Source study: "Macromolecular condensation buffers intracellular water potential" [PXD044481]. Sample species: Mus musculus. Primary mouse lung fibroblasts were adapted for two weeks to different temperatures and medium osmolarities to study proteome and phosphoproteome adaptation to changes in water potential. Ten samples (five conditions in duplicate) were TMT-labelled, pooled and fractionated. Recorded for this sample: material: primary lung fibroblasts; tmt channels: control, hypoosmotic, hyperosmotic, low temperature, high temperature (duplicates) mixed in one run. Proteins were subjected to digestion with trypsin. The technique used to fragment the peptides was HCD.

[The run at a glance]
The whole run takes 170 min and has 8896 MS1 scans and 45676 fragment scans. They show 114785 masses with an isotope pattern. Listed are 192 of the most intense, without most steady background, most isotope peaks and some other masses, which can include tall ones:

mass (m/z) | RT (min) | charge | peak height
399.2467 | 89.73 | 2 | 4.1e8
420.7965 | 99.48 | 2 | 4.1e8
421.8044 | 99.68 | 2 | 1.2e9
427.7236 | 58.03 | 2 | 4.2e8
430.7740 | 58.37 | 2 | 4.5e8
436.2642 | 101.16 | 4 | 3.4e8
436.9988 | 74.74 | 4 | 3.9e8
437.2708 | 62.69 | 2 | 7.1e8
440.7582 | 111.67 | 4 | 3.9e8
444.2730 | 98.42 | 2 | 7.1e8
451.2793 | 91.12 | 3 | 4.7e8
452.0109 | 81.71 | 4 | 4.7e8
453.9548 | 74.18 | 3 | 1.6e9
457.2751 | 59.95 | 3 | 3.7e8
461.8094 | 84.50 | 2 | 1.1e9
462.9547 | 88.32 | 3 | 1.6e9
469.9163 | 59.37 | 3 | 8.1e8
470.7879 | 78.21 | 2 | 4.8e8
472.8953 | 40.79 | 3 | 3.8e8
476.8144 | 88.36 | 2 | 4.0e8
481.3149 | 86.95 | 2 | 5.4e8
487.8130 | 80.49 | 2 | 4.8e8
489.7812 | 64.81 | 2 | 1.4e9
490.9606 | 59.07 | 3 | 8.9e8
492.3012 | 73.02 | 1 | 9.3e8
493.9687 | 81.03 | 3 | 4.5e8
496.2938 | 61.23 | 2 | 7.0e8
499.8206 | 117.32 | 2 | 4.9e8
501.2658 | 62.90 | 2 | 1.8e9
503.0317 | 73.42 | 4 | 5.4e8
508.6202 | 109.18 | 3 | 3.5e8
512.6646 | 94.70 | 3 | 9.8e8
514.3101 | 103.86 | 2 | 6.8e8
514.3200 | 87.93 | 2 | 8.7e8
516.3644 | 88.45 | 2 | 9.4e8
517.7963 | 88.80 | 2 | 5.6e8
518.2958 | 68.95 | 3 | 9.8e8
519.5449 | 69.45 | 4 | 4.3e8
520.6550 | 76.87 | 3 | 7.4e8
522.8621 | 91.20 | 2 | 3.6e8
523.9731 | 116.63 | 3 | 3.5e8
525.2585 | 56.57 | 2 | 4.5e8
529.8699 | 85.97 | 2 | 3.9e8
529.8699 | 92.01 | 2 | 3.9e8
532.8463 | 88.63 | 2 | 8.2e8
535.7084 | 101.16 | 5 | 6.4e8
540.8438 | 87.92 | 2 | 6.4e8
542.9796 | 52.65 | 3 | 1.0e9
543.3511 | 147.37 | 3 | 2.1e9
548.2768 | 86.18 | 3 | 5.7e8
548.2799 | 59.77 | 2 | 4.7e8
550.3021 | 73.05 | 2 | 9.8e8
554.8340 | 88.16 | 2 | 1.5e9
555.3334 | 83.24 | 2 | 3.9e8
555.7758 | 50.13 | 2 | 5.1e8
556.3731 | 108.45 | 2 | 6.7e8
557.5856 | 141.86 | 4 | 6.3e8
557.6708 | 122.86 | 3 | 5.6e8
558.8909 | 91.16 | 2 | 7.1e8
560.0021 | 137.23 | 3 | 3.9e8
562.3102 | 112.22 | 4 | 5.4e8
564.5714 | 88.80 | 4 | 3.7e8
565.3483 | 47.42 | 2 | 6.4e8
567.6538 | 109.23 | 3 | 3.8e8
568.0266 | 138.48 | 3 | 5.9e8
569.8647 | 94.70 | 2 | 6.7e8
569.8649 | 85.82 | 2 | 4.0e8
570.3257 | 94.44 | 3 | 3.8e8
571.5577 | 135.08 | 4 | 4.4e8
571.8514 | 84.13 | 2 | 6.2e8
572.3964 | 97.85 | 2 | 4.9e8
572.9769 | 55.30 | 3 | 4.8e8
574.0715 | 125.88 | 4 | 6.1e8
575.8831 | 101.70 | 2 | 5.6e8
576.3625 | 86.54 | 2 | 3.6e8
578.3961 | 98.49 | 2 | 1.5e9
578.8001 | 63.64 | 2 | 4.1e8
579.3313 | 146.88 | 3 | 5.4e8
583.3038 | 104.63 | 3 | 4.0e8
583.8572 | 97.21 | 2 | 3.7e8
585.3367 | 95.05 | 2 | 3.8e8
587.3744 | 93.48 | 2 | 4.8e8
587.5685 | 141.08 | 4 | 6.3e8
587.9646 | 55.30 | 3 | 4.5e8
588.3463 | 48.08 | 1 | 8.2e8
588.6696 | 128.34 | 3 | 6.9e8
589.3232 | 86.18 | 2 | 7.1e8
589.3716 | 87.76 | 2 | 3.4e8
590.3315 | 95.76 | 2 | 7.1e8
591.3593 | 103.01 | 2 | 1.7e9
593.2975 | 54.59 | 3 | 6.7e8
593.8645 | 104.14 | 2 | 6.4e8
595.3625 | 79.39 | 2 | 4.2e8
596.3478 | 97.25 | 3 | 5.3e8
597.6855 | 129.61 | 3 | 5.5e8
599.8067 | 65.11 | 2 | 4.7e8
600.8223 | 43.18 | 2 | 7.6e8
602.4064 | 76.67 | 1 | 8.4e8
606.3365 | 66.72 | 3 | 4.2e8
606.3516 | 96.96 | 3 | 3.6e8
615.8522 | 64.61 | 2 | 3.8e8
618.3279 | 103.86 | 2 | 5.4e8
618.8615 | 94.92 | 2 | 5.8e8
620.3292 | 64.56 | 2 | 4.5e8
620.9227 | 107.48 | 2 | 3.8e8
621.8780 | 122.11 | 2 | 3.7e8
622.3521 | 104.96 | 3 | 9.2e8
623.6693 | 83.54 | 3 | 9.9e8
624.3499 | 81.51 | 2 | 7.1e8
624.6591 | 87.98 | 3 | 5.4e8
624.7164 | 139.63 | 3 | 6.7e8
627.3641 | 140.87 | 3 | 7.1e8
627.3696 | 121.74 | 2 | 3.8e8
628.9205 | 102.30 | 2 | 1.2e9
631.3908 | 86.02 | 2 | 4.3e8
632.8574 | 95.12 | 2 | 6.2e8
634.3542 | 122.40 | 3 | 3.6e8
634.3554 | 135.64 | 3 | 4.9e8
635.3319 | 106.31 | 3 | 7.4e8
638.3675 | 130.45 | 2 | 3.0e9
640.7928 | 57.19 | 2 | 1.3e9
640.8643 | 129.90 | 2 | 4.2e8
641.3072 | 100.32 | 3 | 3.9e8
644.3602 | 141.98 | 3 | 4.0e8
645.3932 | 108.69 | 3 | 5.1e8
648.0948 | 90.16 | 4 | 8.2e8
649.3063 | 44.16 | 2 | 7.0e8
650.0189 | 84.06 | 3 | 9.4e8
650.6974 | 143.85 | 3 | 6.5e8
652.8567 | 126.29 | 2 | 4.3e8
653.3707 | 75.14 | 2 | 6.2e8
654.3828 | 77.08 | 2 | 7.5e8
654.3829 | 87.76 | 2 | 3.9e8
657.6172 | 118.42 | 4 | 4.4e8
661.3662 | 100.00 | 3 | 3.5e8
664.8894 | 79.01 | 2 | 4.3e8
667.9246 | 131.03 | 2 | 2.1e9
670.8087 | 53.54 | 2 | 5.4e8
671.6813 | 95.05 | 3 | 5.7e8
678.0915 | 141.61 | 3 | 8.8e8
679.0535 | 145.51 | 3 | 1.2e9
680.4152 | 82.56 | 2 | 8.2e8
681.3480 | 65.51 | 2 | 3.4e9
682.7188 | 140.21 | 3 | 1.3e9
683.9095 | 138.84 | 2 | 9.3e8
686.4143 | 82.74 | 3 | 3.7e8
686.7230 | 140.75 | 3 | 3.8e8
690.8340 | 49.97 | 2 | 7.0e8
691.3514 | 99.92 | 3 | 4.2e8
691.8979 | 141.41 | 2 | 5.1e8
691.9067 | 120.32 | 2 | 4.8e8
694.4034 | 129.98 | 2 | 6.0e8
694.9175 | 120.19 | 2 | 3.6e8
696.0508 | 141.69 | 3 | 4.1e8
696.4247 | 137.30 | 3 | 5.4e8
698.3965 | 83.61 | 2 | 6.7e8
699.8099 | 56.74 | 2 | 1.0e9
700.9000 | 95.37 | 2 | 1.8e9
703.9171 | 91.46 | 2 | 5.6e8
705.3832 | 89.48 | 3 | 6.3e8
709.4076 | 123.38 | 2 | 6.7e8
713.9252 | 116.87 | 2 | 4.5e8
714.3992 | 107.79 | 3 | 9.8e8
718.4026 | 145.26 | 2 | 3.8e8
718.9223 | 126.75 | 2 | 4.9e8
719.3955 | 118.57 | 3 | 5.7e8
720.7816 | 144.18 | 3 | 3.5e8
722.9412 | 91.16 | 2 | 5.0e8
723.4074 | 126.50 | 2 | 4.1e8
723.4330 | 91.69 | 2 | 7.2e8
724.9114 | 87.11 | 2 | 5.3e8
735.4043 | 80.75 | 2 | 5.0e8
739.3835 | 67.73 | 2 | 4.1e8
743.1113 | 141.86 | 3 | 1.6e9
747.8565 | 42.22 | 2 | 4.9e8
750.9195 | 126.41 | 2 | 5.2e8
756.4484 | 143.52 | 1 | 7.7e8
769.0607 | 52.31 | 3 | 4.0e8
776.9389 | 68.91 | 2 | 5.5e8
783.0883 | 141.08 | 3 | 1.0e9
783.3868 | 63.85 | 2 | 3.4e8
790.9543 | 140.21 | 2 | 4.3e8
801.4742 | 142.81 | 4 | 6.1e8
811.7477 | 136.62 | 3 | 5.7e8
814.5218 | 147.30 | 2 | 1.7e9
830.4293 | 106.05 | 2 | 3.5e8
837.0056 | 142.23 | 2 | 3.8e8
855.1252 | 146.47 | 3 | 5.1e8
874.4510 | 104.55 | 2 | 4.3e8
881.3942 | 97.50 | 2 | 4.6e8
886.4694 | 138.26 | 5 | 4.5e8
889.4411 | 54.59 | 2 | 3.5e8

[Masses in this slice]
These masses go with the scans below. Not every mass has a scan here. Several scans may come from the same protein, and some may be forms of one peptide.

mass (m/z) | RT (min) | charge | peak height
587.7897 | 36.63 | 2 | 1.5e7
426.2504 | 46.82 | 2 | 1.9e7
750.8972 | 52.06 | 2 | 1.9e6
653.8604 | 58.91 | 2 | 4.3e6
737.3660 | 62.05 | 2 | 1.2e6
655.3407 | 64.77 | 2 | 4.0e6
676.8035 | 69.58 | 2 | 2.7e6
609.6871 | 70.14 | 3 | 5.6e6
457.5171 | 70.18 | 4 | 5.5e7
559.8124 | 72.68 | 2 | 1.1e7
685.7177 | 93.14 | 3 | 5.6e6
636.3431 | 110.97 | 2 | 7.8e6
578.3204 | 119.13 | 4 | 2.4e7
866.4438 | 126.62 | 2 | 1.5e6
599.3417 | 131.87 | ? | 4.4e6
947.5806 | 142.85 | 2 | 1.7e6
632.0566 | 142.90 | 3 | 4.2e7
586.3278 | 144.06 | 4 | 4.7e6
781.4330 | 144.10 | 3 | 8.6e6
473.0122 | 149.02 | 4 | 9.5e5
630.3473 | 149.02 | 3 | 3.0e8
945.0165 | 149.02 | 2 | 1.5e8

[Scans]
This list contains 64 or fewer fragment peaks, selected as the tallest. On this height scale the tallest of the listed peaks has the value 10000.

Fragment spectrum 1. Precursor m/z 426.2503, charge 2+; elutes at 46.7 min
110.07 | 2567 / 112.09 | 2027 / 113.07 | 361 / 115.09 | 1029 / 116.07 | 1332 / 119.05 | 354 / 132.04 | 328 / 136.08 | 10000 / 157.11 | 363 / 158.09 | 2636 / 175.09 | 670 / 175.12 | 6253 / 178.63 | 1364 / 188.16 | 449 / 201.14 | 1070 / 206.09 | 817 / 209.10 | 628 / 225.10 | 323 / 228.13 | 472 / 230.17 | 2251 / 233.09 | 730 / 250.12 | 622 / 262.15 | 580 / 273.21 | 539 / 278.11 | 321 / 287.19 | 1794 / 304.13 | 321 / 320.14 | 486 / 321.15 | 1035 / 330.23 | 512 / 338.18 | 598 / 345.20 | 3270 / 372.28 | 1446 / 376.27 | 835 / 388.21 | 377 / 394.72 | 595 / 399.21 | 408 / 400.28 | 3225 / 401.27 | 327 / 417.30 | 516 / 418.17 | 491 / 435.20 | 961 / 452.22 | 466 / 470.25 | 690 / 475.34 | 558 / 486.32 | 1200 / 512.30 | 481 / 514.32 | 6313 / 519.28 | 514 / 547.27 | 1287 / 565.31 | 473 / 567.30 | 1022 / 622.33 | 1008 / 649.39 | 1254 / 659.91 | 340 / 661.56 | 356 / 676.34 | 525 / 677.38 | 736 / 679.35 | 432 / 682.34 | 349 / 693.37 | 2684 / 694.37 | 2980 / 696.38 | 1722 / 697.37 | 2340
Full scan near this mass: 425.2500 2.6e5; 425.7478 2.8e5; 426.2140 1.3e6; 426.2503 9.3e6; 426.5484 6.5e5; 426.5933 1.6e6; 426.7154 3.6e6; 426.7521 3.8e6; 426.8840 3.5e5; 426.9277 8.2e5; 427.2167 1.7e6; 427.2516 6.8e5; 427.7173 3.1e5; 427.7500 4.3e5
Assigned peaks: none made
First choice: no reliable match

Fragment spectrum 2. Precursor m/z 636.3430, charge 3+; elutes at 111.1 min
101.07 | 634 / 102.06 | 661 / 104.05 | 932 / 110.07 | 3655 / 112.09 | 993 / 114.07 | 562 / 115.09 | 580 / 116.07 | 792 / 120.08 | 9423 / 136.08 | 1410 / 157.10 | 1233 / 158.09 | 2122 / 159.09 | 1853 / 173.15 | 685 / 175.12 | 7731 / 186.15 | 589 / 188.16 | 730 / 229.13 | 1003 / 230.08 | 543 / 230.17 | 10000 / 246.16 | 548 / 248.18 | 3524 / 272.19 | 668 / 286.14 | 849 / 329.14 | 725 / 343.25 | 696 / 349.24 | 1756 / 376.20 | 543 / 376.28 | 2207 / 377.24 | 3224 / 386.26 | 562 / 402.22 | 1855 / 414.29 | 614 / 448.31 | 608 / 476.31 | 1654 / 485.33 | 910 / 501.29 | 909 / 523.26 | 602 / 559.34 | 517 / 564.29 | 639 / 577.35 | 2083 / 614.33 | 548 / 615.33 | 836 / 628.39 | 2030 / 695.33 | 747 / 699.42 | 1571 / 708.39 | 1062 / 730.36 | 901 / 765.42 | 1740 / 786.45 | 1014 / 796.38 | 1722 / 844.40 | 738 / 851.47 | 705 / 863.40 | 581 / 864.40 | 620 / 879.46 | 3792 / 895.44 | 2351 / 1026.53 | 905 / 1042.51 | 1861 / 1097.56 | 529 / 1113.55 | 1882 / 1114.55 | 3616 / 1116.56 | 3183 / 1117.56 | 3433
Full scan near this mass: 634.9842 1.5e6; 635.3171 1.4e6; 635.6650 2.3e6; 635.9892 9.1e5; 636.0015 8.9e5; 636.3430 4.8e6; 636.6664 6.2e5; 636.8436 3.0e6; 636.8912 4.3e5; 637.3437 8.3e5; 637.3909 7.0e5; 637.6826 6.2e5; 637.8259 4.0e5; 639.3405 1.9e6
Assigned peaks: 175.12 y1, 523.26 y4, 863.40 y8, 343.25 b1, 414.29 b2, 628.39 b4, 699.42 b5, 158.09 y1-NH3, 102.06 imm(E), 112.09 imm(R-NH3), 136.08 imm(Y), 230.17 tag ion, 864.40 y8 13C
First choice: [TMT6plex]-LAVDALTEGGPEAYNR via the M+2 peak, weak, 60%

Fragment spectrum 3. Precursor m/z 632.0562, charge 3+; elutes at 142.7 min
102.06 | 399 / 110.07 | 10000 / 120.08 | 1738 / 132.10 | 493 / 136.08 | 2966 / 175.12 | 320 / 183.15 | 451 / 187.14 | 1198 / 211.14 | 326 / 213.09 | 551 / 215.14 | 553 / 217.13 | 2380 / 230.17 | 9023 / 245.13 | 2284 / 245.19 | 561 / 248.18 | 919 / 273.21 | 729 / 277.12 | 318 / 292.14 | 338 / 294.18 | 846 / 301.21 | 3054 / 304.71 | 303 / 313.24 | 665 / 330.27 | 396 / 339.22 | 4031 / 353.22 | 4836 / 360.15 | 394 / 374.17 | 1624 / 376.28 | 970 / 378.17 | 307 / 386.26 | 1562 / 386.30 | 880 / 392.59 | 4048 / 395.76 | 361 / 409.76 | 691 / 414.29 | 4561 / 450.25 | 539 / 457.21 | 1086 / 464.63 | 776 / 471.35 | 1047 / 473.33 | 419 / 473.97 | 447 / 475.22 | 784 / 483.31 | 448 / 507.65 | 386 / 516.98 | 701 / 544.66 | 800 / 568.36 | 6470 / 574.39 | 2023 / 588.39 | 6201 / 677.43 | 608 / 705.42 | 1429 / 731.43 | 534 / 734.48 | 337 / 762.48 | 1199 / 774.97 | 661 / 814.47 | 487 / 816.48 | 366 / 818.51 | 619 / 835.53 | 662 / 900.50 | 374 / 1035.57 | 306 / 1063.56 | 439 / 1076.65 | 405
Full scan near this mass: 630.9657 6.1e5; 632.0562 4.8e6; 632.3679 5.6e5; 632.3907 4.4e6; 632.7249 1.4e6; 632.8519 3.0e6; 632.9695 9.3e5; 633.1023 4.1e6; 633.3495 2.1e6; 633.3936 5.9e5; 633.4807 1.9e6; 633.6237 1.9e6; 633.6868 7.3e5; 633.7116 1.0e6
Assigned peaks: 132.10 y1, 245.19 y2, 1076.65 y7, 301.21 b1, 414.29 b2, 568.36 b4, 705.42 b5, 353.22 b5++, 818.51 b6, 409.76 b6++, 588.39 b7++, 774.97 b10++, 816.48 b11-H2O++, 273.21 a1, 386.30 a2, 677.43 a5, 183.15 internal LP-CO, 187.14 internal TL-CO, 211.14 internal LP, 215.14 internal TL, 217.13 internal PF-CO, 245.13 internal PF, 277.12 internal FE, 292.14 internal PGH, 360.15 internal FET-H2O, 374.17 internal PFE, 378.17 internal FET, 471.35 internal LK[TMT6plex], 475.22 internal PFET, 731.43 internal K[TMT6plex]PFE, 762.48 internal PGHLK[TMT6plex], 102.06 imm(E), 110.07 imm(H), 120.08 imm(F), 230.17 tag ion
First choice: [TMT6plex]-ALPGHLK[TMT6plex]PFETLL, very strong, 99%

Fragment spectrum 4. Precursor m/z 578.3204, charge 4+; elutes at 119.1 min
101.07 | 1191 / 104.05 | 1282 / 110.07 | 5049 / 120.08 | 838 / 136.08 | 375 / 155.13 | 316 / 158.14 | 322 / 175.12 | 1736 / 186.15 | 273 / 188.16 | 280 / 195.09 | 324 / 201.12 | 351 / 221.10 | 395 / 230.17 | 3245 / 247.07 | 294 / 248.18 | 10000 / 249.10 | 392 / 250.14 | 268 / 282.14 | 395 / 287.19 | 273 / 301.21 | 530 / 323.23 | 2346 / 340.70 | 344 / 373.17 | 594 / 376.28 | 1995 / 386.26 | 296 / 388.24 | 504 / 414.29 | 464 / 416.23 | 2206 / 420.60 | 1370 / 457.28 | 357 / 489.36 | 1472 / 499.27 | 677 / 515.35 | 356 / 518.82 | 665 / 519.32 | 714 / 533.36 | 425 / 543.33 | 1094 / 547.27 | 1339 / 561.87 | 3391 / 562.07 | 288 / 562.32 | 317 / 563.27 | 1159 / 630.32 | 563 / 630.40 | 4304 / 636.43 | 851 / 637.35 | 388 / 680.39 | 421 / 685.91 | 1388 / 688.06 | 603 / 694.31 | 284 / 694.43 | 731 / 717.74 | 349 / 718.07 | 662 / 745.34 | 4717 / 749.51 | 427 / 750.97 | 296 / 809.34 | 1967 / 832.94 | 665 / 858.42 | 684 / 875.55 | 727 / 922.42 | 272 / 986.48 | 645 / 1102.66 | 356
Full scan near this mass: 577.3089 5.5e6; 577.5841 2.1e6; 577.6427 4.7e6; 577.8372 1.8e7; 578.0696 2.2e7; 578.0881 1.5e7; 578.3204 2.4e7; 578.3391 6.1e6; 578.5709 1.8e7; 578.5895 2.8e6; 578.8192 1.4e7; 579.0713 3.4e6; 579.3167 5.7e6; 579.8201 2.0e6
Assigned peaks: 376.28 y1, 489.36 y2, 1102.66 y9, 680.39 y11++, 287.19 b1, 416.23 b2, 388.24 a2, 230.17 tag ion
First choice: [TMT6plex]-GEPGDPAPAWEGLGTVGLK[TMT6plex] via the M+1 peak, weak, 55%

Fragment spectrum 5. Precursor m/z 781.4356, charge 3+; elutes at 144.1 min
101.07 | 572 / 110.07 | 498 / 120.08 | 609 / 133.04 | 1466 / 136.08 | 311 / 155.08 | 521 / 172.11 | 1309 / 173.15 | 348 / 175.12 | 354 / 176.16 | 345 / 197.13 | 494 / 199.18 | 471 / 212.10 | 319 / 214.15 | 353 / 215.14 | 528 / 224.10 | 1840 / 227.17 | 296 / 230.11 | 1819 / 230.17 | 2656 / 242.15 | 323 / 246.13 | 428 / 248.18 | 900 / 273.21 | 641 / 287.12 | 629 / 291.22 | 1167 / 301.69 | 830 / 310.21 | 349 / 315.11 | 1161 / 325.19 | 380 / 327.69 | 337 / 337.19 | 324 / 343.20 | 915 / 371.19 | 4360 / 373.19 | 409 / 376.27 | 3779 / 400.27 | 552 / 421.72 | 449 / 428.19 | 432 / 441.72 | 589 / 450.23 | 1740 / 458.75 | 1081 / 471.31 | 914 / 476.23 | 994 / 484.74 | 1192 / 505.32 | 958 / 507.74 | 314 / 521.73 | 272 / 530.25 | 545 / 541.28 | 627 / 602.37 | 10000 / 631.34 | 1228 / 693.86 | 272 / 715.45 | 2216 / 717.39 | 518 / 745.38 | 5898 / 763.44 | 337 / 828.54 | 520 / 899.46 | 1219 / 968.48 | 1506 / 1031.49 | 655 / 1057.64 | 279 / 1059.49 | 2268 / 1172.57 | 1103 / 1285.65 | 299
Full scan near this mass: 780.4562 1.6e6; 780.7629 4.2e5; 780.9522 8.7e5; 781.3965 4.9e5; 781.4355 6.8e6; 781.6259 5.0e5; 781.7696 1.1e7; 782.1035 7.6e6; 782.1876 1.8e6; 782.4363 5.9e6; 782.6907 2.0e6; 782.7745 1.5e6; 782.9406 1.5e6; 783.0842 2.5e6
Assigned peaks: 376.27 y1, 505.32 y2, 602.37 y3, 301.69 y3++, 715.45 y4, 828.54 y5, 1057.64 y7, 400.27 b2, 471.31 b3, 631.34 b4, 745.38 b5, 899.46 b7, 1059.49 b8, 1172.57 b9, 1285.65 b10, 717.39 a5, 1031.49 a8, 155.08 internal PG, 197.13 internal IT-H2O, 199.18 internal II-CO, 212.10 internal NP, 214.15 internal QL-CO, 215.14 internal IT, 227.17 internal II, 230.11 internal TQ, 242.15 internal QL, 315.11 internal PGC[Carbamidomethyl], 325.19 internal ITQ-H2O, 343.20 internal ITQ, 428.19 internal PGC[Carbamidomethyl]I, 101.07 imm(Q), 133.04 imm(C(cam)), 230.17 tag ion
First choice: [TMT6plex]-GLAC[Carbamidomethyl]NPGC[Carbamidomethyl]IITQLLPEK[TMT6plex], very strong, 99%

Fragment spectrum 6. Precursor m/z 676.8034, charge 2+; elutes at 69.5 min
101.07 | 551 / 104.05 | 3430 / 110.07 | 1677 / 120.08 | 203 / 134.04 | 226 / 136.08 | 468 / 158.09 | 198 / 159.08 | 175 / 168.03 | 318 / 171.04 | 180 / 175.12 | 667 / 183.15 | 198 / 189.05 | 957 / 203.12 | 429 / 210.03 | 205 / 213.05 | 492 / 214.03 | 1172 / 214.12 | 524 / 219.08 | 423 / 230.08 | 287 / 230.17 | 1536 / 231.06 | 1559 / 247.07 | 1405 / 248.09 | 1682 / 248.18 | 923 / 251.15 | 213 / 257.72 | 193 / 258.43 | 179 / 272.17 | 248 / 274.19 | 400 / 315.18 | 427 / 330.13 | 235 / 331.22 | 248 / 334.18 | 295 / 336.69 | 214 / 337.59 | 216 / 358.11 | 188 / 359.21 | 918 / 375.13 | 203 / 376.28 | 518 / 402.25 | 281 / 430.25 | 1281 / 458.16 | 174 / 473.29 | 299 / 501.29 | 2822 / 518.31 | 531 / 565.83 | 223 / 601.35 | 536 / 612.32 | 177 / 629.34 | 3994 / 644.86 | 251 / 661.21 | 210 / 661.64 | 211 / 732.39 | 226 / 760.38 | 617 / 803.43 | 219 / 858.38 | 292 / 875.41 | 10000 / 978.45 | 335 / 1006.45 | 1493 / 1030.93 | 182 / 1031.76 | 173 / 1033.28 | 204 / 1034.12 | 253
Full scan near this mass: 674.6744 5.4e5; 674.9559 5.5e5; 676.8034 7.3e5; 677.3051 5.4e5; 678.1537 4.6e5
Assigned peaks: 134.04 y1, 248.09 y2, 359.21 b1, 430.25 b2, 501.29 b3, 629.34 b4, 760.38 b5, 875.41 b6, 1006.45 b7, 230.08 y2-H2O, 231.06 y2-NH3, 330.13 y3-NH3, 612.32 b4-NH3, 858.38 b6-NH3, 331.22 a1, 402.25 a2, 473.29 a3, 601.35 a4, 732.39 a5, 978.45 a7, 214.12 internal VN, 219.08 internal MD-CO, 247.07 internal MD, 375.13 internal QMD, 101.07 imm(Q), 104.05 imm(M), 230.17 tag ion
First choice: [TMT6plex]-EAAQMDMVND, very strong, 99%

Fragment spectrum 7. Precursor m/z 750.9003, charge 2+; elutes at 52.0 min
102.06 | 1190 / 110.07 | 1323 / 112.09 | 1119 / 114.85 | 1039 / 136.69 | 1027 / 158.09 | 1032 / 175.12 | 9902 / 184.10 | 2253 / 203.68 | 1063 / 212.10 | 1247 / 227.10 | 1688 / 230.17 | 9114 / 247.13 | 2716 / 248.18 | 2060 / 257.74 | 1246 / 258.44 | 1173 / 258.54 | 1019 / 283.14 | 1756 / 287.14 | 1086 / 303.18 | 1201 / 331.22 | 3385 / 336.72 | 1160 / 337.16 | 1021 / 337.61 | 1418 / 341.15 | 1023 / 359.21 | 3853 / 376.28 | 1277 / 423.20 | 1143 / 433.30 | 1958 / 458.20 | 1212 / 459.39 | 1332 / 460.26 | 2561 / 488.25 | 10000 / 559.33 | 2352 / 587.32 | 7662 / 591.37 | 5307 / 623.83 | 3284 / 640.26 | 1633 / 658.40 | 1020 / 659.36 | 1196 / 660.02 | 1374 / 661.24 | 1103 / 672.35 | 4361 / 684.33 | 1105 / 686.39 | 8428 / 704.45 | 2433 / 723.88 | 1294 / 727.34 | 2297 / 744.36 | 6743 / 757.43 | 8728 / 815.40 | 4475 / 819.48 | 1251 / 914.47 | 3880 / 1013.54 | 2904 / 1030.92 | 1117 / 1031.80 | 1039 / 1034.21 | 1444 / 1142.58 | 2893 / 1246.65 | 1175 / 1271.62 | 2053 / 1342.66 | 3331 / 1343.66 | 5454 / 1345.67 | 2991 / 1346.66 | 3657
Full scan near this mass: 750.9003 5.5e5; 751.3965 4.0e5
Assigned peaks: 175.12 y1, 744.36 y8, 815.40 y9, 914.47 y10, 1013.54 y11, 1142.58 y12, 359.21 b1, 488.25 b2, 587.32 b3, 686.39 b4, 757.43 b5, 158.09 y1-NH3, 287.14 y2-NH3, 727.34 y8-NH3, 331.22 a1, 460.26 a2, 559.33 a3, 658.40 a4, 212.10 internal PGG, 283.14 internal APGG, 102.06 imm(E), 112.09 imm(R-NH3), 230.17 tag ion
First choice: [TMT6plex]-EEVVAPGGAGTER, strong, 90%

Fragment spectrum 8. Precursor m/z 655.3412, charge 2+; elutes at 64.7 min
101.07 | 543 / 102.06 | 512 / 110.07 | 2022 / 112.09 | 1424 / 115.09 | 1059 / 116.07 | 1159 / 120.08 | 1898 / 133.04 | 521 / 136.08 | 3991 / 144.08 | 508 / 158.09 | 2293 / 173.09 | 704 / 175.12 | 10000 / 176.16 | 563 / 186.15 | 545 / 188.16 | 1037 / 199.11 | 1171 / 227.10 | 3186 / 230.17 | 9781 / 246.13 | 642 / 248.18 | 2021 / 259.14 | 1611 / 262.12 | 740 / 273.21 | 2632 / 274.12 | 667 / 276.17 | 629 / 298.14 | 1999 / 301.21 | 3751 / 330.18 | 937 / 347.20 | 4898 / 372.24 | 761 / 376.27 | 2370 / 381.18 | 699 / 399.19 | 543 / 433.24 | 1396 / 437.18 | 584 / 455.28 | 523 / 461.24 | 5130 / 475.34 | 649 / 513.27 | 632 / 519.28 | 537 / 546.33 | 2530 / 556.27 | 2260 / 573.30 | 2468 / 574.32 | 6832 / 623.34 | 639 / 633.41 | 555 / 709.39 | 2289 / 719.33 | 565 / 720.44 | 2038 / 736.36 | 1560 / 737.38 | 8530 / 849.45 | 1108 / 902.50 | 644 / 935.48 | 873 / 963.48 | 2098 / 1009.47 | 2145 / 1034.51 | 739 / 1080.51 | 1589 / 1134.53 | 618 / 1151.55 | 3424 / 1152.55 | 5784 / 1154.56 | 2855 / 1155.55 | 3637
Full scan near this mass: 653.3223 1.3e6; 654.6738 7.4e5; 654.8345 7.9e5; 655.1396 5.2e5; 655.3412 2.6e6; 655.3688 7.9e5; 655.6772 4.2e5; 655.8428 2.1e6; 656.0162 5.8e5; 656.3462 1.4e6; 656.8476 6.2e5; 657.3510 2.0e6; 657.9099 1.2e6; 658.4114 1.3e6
Assigned peaks: 175.12 y1, 276.17 y2, 347.20 y3, 573.30 y5, 736.36 y6, 849.45 y7, 1009.47 y8, 301.21 b1, 461.24 b2, 574.32 b3, 737.38 b4, 963.48 b6, 1034.51 b7, 158.09 y1-NH3, 259.14 y2-NH3, 330.18 y3-NH3, 556.27 y5-NH3, 719.33 y6-NH3, 273.21 a1, 433.24 a2, 546.33 a3, 709.39 a4, 935.48 a6, 173.09 internal AT, 199.11 internal PE-CO, 227.10 internal PE, 246.13 internal C[Carbamidomethyl]L-CO, 274.12 internal C[Carbamidomethyl]L, 298.14 internal PEA, 399.19 internal PEAT, 437.18 internal C[Carbamidomethyl]LY, 102.06 imm(E), 112.09 imm(R-NH3), 133.04 imm(C(cam)), 136.08 imm(Y), 230.17 tag ion
First choice: [TMT6plex]-AC[Carbamidomethyl]LYPEATR, very strong, 99%

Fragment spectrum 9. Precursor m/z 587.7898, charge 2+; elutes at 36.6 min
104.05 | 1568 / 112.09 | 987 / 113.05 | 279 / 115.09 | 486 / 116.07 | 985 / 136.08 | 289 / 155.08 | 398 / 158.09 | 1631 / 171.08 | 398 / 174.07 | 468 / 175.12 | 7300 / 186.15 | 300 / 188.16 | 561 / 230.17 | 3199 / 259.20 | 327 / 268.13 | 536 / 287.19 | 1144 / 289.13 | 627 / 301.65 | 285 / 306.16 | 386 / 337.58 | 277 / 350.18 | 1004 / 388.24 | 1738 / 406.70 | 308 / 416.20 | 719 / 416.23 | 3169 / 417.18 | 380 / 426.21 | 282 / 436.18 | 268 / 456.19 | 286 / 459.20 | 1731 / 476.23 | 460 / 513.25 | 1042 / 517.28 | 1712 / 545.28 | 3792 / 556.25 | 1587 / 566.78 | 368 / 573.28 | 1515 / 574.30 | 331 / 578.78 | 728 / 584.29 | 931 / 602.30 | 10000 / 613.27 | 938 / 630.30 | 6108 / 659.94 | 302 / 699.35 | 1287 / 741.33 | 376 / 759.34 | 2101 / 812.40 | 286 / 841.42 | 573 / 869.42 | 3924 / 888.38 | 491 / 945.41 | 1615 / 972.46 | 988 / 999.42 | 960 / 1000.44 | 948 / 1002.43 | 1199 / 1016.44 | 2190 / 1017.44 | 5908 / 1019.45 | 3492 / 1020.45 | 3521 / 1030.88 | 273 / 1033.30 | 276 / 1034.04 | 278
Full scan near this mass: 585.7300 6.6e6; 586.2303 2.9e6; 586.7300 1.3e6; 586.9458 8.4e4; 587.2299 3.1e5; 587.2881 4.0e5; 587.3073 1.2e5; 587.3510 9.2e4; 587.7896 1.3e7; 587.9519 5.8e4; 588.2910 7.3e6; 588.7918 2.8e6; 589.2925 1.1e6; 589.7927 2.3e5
Assigned peaks: 175.12 y1, 306.16 y2, 476.23 y4, 573.28 y5, 630.30 y6, 759.34 y7, 888.38 y8, 287.19 b1, 416.23 b2, 545.28 b3, 602.30 b4, 699.35 b5, 812.40 b6, 869.42 b7, 158.09 y1-NH3, 289.13 y2-NH3, 459.20 y4-NH3, 556.25 y5-NH3, 613.27 y6-NH3, 741.33 y7-H2O, 436.18 y8-NH3++, 584.29 b4-H2O, 259.20 a1, 388.24 a2, 517.28 a3, 574.30 a4, 841.42 a7, 578.78 precursor-H2O++, 155.08 internal GP, 171.08 internal P[Oxidation]G, 268.13 internal GPP[Oxidation], 104.05 imm(M), 112.09 imm(R-NH3), 230.17 tag ion
First choice: [TMT6plex]-GEEGPP[Oxidation]GMR, very strong, 98%

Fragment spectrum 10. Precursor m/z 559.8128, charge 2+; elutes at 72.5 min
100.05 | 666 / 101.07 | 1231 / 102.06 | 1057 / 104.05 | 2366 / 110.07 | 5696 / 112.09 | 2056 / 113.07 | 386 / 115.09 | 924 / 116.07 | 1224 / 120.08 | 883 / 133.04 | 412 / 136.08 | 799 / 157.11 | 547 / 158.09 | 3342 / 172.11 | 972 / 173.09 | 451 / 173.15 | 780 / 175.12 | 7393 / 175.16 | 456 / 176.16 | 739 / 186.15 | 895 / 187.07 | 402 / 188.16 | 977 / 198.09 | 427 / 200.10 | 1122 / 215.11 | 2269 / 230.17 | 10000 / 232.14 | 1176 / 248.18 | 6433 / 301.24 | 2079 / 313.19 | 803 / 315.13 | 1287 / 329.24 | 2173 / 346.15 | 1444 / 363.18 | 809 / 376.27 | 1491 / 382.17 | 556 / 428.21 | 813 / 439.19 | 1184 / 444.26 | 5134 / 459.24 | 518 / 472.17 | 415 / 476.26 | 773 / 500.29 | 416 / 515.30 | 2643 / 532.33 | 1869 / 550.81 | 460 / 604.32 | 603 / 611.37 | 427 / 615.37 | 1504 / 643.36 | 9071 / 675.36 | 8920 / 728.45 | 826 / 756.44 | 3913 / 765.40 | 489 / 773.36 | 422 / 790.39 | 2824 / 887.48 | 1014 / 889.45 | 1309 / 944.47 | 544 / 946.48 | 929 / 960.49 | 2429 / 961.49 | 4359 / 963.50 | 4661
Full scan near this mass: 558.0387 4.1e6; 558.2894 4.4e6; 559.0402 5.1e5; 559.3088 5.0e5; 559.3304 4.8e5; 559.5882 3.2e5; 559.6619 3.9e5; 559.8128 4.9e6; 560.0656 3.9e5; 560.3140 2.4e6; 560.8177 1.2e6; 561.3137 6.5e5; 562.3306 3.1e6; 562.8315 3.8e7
Assigned peaks: 175.12 y1, 232.14 y2, 363.18 y3, 476.26 y4, 604.32 y5, 675.36 y6, 790.39 y7, 329.24 b1, 444.26 b2, 515.30 b3, 643.36 b4, 756.44 b5, 887.48 b6, 157.11 y1-H2O, 158.09 y1-NH3, 215.11 y2-NH3, 346.15 y3-NH3, 459.24 y4-NH3, 773.36 y7-NH3, 301.24 a1, 615.37 a4, 728.45 a5, 550.81 precursor-H2O++, 172.11 internal AQ-CO, 187.07 internal DA, 200.10 internal AQ, 313.19 internal AQL, 315.13 internal DAQ, 428.21 internal DAQL, 101.07 imm(Q), 104.05 imm(M), 112.09 imm(R-NH3), 230.17 tag ion
First choice: [TMT6plex]-VDAQLMGR, very strong, 99%

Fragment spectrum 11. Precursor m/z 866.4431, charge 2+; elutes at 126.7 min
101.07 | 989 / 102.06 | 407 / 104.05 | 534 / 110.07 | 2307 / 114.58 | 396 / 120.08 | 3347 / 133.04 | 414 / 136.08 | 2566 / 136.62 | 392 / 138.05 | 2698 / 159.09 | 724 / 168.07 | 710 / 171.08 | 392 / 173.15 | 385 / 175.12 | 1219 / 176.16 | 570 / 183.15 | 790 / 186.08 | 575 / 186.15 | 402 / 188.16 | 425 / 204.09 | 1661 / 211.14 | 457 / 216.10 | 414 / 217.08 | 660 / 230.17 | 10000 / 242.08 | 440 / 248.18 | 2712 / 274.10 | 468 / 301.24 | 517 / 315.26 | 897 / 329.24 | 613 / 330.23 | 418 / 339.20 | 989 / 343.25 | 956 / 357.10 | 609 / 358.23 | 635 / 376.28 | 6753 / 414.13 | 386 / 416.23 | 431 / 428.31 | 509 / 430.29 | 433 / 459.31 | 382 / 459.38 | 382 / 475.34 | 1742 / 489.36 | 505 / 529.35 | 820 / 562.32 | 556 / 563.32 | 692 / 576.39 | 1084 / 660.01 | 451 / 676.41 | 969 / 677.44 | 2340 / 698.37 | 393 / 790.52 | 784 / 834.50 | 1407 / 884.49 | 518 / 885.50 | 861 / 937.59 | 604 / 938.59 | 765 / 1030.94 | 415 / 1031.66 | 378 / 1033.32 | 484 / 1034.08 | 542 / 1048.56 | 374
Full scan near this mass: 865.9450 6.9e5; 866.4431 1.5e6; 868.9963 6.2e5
Assigned peaks: none made
First choice: no reliable match

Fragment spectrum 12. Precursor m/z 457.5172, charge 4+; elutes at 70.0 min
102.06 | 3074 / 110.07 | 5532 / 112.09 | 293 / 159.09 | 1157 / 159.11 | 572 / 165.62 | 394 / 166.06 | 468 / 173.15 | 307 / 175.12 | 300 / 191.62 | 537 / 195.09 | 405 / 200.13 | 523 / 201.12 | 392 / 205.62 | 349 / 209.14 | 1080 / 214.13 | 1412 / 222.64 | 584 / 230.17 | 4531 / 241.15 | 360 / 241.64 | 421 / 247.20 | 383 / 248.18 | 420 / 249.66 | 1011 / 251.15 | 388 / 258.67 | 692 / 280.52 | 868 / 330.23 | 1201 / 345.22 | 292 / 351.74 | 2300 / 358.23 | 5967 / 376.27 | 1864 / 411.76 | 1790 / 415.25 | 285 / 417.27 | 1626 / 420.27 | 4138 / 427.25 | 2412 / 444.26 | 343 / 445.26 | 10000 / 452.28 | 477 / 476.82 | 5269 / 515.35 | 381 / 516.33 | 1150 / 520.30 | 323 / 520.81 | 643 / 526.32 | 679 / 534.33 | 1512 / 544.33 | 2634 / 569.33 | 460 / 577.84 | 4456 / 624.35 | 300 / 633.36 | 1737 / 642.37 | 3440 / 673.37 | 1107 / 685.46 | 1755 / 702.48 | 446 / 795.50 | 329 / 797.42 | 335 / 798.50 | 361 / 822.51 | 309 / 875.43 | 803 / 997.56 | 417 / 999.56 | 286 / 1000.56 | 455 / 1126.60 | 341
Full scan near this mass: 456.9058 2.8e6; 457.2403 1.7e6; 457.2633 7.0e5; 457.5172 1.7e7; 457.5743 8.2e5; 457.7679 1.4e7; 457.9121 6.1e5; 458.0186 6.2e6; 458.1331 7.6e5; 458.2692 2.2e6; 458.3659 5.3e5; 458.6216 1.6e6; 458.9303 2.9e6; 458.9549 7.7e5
Assigned peaks: 376.27 y1, 702.48 y4, 351.74 y4++, 420.27 y5++, 280.52 y5+++, 476.82 y6++, 534.33 y7++, 577.84 y8++, 642.37 y9++, 358.23 b1, 445.26 b2, 544.33 b3, 673.37 b4, 875.43 b6, 515.35 y2-NH3, 685.46 y4-NH3, 822.51 y5-NH3, 411.76 y5-NH3++, 569.33 y8-NH3++, 633.36 y9-H2O++, 427.25 b2-H2O, 526.32 b3-H2O, 330.23 a1, 417.27 a2, 516.33 a3, 195.09 internal HG, 251.15 internal IH, 102.06 imm(E), 110.07 imm(H), 112.09 imm(R-NH3), 230.17 tag ion
First choice: [TMT6plex]-QSVESDIHGLRK[TMT6plex], very strong, 99%

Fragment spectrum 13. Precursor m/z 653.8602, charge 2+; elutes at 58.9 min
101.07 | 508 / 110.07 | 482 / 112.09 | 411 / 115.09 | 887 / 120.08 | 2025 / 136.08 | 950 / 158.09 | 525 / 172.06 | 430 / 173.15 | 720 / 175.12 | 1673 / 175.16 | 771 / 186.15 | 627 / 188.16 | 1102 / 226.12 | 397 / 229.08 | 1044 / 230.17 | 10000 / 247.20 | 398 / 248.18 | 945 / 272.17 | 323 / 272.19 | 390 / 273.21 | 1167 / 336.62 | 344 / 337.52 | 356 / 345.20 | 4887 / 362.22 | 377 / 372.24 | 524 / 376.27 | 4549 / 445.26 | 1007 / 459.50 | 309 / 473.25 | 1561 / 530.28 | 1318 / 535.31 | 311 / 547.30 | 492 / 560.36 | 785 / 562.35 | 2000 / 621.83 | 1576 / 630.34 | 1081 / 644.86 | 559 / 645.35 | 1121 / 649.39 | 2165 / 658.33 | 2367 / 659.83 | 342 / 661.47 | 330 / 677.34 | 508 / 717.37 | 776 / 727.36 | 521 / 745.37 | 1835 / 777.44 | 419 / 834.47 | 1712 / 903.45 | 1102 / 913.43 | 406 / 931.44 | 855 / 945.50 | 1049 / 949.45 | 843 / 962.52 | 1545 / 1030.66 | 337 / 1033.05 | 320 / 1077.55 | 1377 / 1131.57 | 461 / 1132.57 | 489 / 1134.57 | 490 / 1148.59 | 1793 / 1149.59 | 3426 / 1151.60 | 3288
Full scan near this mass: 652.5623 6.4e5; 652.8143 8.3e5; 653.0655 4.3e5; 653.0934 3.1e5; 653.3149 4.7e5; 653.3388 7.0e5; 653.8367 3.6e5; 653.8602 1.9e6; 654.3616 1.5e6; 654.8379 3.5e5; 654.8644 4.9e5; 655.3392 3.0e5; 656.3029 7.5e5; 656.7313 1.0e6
Assigned peaks: 376.27 y1, 562.35 y2, 649.39 y3, 777.44 y4, 834.47 y5, 962.52 y6, 345.20 b1, 473.25 b2, 530.28 b3, 658.33 b4, 745.37 b5, 931.44 b6, 945.50 y6-NH3, 727.36 b5-H2O, 913.43 b6-H2O, 445.26 a2, 630.34 a4, 717.37 a5, 903.45 a6, 645.35 precursor-NH3++, 101.07 imm(Q), 230.17 tag ion
First choice: [TMT6plex]-DQGQSWK[TMT6plex], very strong, 99%

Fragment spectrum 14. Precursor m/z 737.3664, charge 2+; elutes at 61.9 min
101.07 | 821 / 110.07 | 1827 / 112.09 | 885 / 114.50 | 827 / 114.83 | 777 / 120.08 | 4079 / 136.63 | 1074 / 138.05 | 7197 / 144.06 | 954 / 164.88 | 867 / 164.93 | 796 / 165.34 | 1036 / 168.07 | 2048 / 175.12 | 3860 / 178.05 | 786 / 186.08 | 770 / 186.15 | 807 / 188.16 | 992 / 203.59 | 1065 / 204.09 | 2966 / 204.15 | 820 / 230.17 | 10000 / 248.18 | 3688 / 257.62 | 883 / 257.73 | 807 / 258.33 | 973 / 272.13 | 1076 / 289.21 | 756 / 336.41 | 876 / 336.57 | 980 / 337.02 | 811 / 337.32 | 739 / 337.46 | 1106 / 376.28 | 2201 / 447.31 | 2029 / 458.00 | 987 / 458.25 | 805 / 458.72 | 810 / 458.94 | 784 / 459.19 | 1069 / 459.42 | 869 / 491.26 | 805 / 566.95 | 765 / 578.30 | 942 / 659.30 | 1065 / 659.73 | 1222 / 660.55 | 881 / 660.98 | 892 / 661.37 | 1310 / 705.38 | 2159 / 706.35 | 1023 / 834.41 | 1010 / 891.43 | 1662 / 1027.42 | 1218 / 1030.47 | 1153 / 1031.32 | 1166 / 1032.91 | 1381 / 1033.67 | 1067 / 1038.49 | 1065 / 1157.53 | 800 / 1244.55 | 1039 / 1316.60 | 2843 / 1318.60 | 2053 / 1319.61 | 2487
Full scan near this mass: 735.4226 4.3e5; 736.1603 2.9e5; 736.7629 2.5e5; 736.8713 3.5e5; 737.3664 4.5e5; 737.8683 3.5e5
Assigned peaks: 175.12 y1, 1157.53 y10, 491.26 b3, 578.30 b4, 706.35 b5, 834.41 b6, 891.43 b7, 1038.49 b8, 272.13 y2-NH3, 289.21 a1, 101.07 imm(Q), 112.09 imm(R-NH3), 120.08 imm(F), 230.17 tag ion
First choice: [TMT6plex]-SSSSQQGFFNR, very strong, 99%

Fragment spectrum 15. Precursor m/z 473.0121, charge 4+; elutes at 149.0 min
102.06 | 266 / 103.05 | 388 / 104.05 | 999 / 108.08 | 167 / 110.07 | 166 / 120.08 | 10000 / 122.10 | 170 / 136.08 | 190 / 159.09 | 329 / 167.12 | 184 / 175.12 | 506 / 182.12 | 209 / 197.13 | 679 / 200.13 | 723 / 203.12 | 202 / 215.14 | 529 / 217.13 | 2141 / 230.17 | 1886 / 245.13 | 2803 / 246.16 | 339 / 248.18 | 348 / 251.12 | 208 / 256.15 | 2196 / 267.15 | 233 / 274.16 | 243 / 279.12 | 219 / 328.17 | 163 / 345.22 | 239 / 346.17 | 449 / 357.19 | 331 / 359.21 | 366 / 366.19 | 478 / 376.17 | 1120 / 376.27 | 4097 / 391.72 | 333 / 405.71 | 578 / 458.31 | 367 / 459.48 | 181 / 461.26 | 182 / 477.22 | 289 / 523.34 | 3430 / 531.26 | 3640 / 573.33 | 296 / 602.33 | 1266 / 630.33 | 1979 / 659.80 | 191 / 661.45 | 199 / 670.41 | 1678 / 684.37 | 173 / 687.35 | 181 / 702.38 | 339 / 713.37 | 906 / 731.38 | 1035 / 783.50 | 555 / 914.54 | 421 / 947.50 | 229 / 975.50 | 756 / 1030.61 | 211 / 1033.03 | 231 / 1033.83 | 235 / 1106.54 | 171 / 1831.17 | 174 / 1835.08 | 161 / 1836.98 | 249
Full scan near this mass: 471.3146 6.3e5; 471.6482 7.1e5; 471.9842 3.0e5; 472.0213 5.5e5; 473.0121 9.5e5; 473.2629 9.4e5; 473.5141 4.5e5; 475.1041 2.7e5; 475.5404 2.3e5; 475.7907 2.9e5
Assigned peaks: 376.27 y1, 523.34 y2, 670.41 y3, 783.50 y4, 914.54 y5, 359.21 b1, 531.26 b3, 630.33 b4, 731.38 b5, 975.50 b7, 1106.54 b8, 713.37 b5-H2O, 602.33 a4, 947.50 a7, 217.13 internal PF-CO, 245.13 internal PF, 251.12 internal FM-CO, 279.12 internal FM, 328.17 internal TPF-H2O, 346.17 internal TPF, 376.17 internal PFM, 477.22 internal TPFM, 102.06 imm(E), 104.05 imm(M), 120.08 imm(F), 230.17 tag ion
First choice: [TMT6plex]-EDGVTPFMIFFK[TMT6plex], very strong, 99%

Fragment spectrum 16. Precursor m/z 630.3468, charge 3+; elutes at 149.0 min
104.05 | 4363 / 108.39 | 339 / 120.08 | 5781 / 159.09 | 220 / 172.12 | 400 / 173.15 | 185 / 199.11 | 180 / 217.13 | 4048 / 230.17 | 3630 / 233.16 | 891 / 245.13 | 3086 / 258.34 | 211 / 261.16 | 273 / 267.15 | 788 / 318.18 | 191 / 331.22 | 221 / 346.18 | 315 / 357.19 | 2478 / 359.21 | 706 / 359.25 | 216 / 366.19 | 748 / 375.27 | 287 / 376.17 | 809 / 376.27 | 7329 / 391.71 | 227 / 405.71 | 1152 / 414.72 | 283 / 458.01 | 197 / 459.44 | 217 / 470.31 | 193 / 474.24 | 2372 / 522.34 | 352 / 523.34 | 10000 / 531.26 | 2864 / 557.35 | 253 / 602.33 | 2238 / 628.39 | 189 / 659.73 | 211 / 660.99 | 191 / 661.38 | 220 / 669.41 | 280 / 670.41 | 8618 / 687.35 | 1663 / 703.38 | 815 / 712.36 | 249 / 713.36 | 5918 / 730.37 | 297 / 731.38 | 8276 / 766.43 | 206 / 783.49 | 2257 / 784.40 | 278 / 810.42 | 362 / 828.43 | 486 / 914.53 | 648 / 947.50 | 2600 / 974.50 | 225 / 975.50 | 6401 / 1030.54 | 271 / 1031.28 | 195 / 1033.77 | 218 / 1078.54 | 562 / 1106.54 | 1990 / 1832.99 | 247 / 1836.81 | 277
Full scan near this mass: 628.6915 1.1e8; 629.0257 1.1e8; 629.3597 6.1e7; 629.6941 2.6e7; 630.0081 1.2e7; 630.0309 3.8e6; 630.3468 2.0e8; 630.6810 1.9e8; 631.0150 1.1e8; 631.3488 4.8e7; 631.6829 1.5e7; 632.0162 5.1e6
The same neutral mass as scan 15, at another charge and at about the same time. The peaks in common include that scan's b5, b7, b8, y1, y2, y3, y4 and y5.
Assigned peaks: 376.27 y1, 523.34 y2, 670.41 y3, 783.49 y4, 914.53 y5, 359.21 b1, 474.24 b2, 531.26 b3, 731.38 b5, 828.43 b6, 975.50 b7, 1106.54 b8, 359.25 y1-NH3, 713.36 b5-H2O, 810.42 b6-H2O, 331.22 a1, 703.38 a5, 947.50 a7, 1078.54 a8, 199.11 internal TP, 217.13 internal PF-CO, 233.16 internal IF-CO, 245.13 internal PF, 261.16 internal IF, 346.18 internal TPF, 376.17 internal PFM, 104.05 imm(M), 120.08 imm(F), 230.17 tag ion
First choice: [TMT6plex]-EDGVTPFMIFFK[TMT6plex], very strong, 99%

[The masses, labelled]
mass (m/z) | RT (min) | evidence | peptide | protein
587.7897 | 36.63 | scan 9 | [TMT6plex]-GEEGPP[Oxidation]GMR | Col16a1
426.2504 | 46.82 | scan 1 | unlabelled | -
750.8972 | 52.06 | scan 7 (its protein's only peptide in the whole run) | [TMT6plex]-EEVVAPGGAGTER | Fam83h (rests on one peptide)
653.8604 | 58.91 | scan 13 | [TMT6plex]-DQGQSWK[TMT6plex] | Gstp1 (or a close relative)
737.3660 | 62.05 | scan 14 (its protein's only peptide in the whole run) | [TMT6plex]-SSSSQQGFFNR | Fam241b (rests on one peptide)
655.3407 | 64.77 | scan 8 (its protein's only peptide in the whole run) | [TMT6plex]-AC[Carbamidomethyl]LYPEATR | Ift70b (or a close relative) (rests on one peptide)
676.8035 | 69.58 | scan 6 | [TMT6plex]-EAAQMDMVND | Gstp1
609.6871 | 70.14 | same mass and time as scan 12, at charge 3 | [TMT6plex]-QSVESDIHGLRK[TMT6plex] | Krt18 (or a close relative)
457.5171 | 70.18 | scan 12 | [TMT6plex]-QSVESDIHGLRK[TMT6plex] | Krt18 (or a close relative)
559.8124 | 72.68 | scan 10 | [TMT6plex]-VDAQLMGR | Col16a1
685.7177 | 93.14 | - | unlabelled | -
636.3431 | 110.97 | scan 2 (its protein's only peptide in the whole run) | [TMT6plex]-LAVDALTEGGPEAYNR via the M+2 peak (uncertain) | Fam83h, if the peptide is right (rests on one peptide)
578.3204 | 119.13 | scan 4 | [TMT6plex]-GEPGDPAPAWEGLGTVGLK[TMT6plex] via the M+1 peak (uncertain) | Col16a1, if the peptide is right
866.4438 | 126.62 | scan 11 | unlabelled | -
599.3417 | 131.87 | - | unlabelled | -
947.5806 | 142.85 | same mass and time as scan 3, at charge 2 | [TMT6plex]-ALPGHLK[TMT6plex]PFETLL | Gstp1 (or a close relative)
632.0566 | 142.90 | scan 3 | [TMT6plex]-ALPGHLK[TMT6plex]PFETLL | Gstp1 (or a close relative)
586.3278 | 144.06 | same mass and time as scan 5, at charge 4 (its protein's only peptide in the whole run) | [TMT6plex]-GLAC[Carbamidomethyl]NPGC[Carbamidomethyl]IITQLLPEK[TMT6plex] | Gla (rests on one peptide)
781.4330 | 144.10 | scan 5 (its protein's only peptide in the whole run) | [TMT6plex]-GLAC[Carbamidomethyl]NPGC[Carbamidomethyl]IITQLLPEK[TMT6plex] | Gla (rests on one peptide)
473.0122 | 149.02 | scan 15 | [TMT6plex]-EDGVTPFMIFFK[TMT6plex] | Tpt1
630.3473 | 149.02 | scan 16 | [TMT6plex]-EDGVTPFMIFFK[TMT6plex] | Tpt1
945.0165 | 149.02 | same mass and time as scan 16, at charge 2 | [TMT6plex]-EDGVTPFMIFFK[TMT6plex] | Tpt1

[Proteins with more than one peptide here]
- Scans 3, 6 and 13: 3 peptides of Glutathione S-transferase P 1 (Gstp1, P19157). These scans cover residues 24-30, 86-95 and 122-134 of its 210 residues. 2 of the peptides could also come from a close relative.
- Scans 9 and 10: 2 peptides of Collagen alpha-1(XVI) chain (Col16a1, Q8BLX7). These scans cover residues 289-296 and 1027-1035 of its 1580 residues. Scan 4 may belong here too.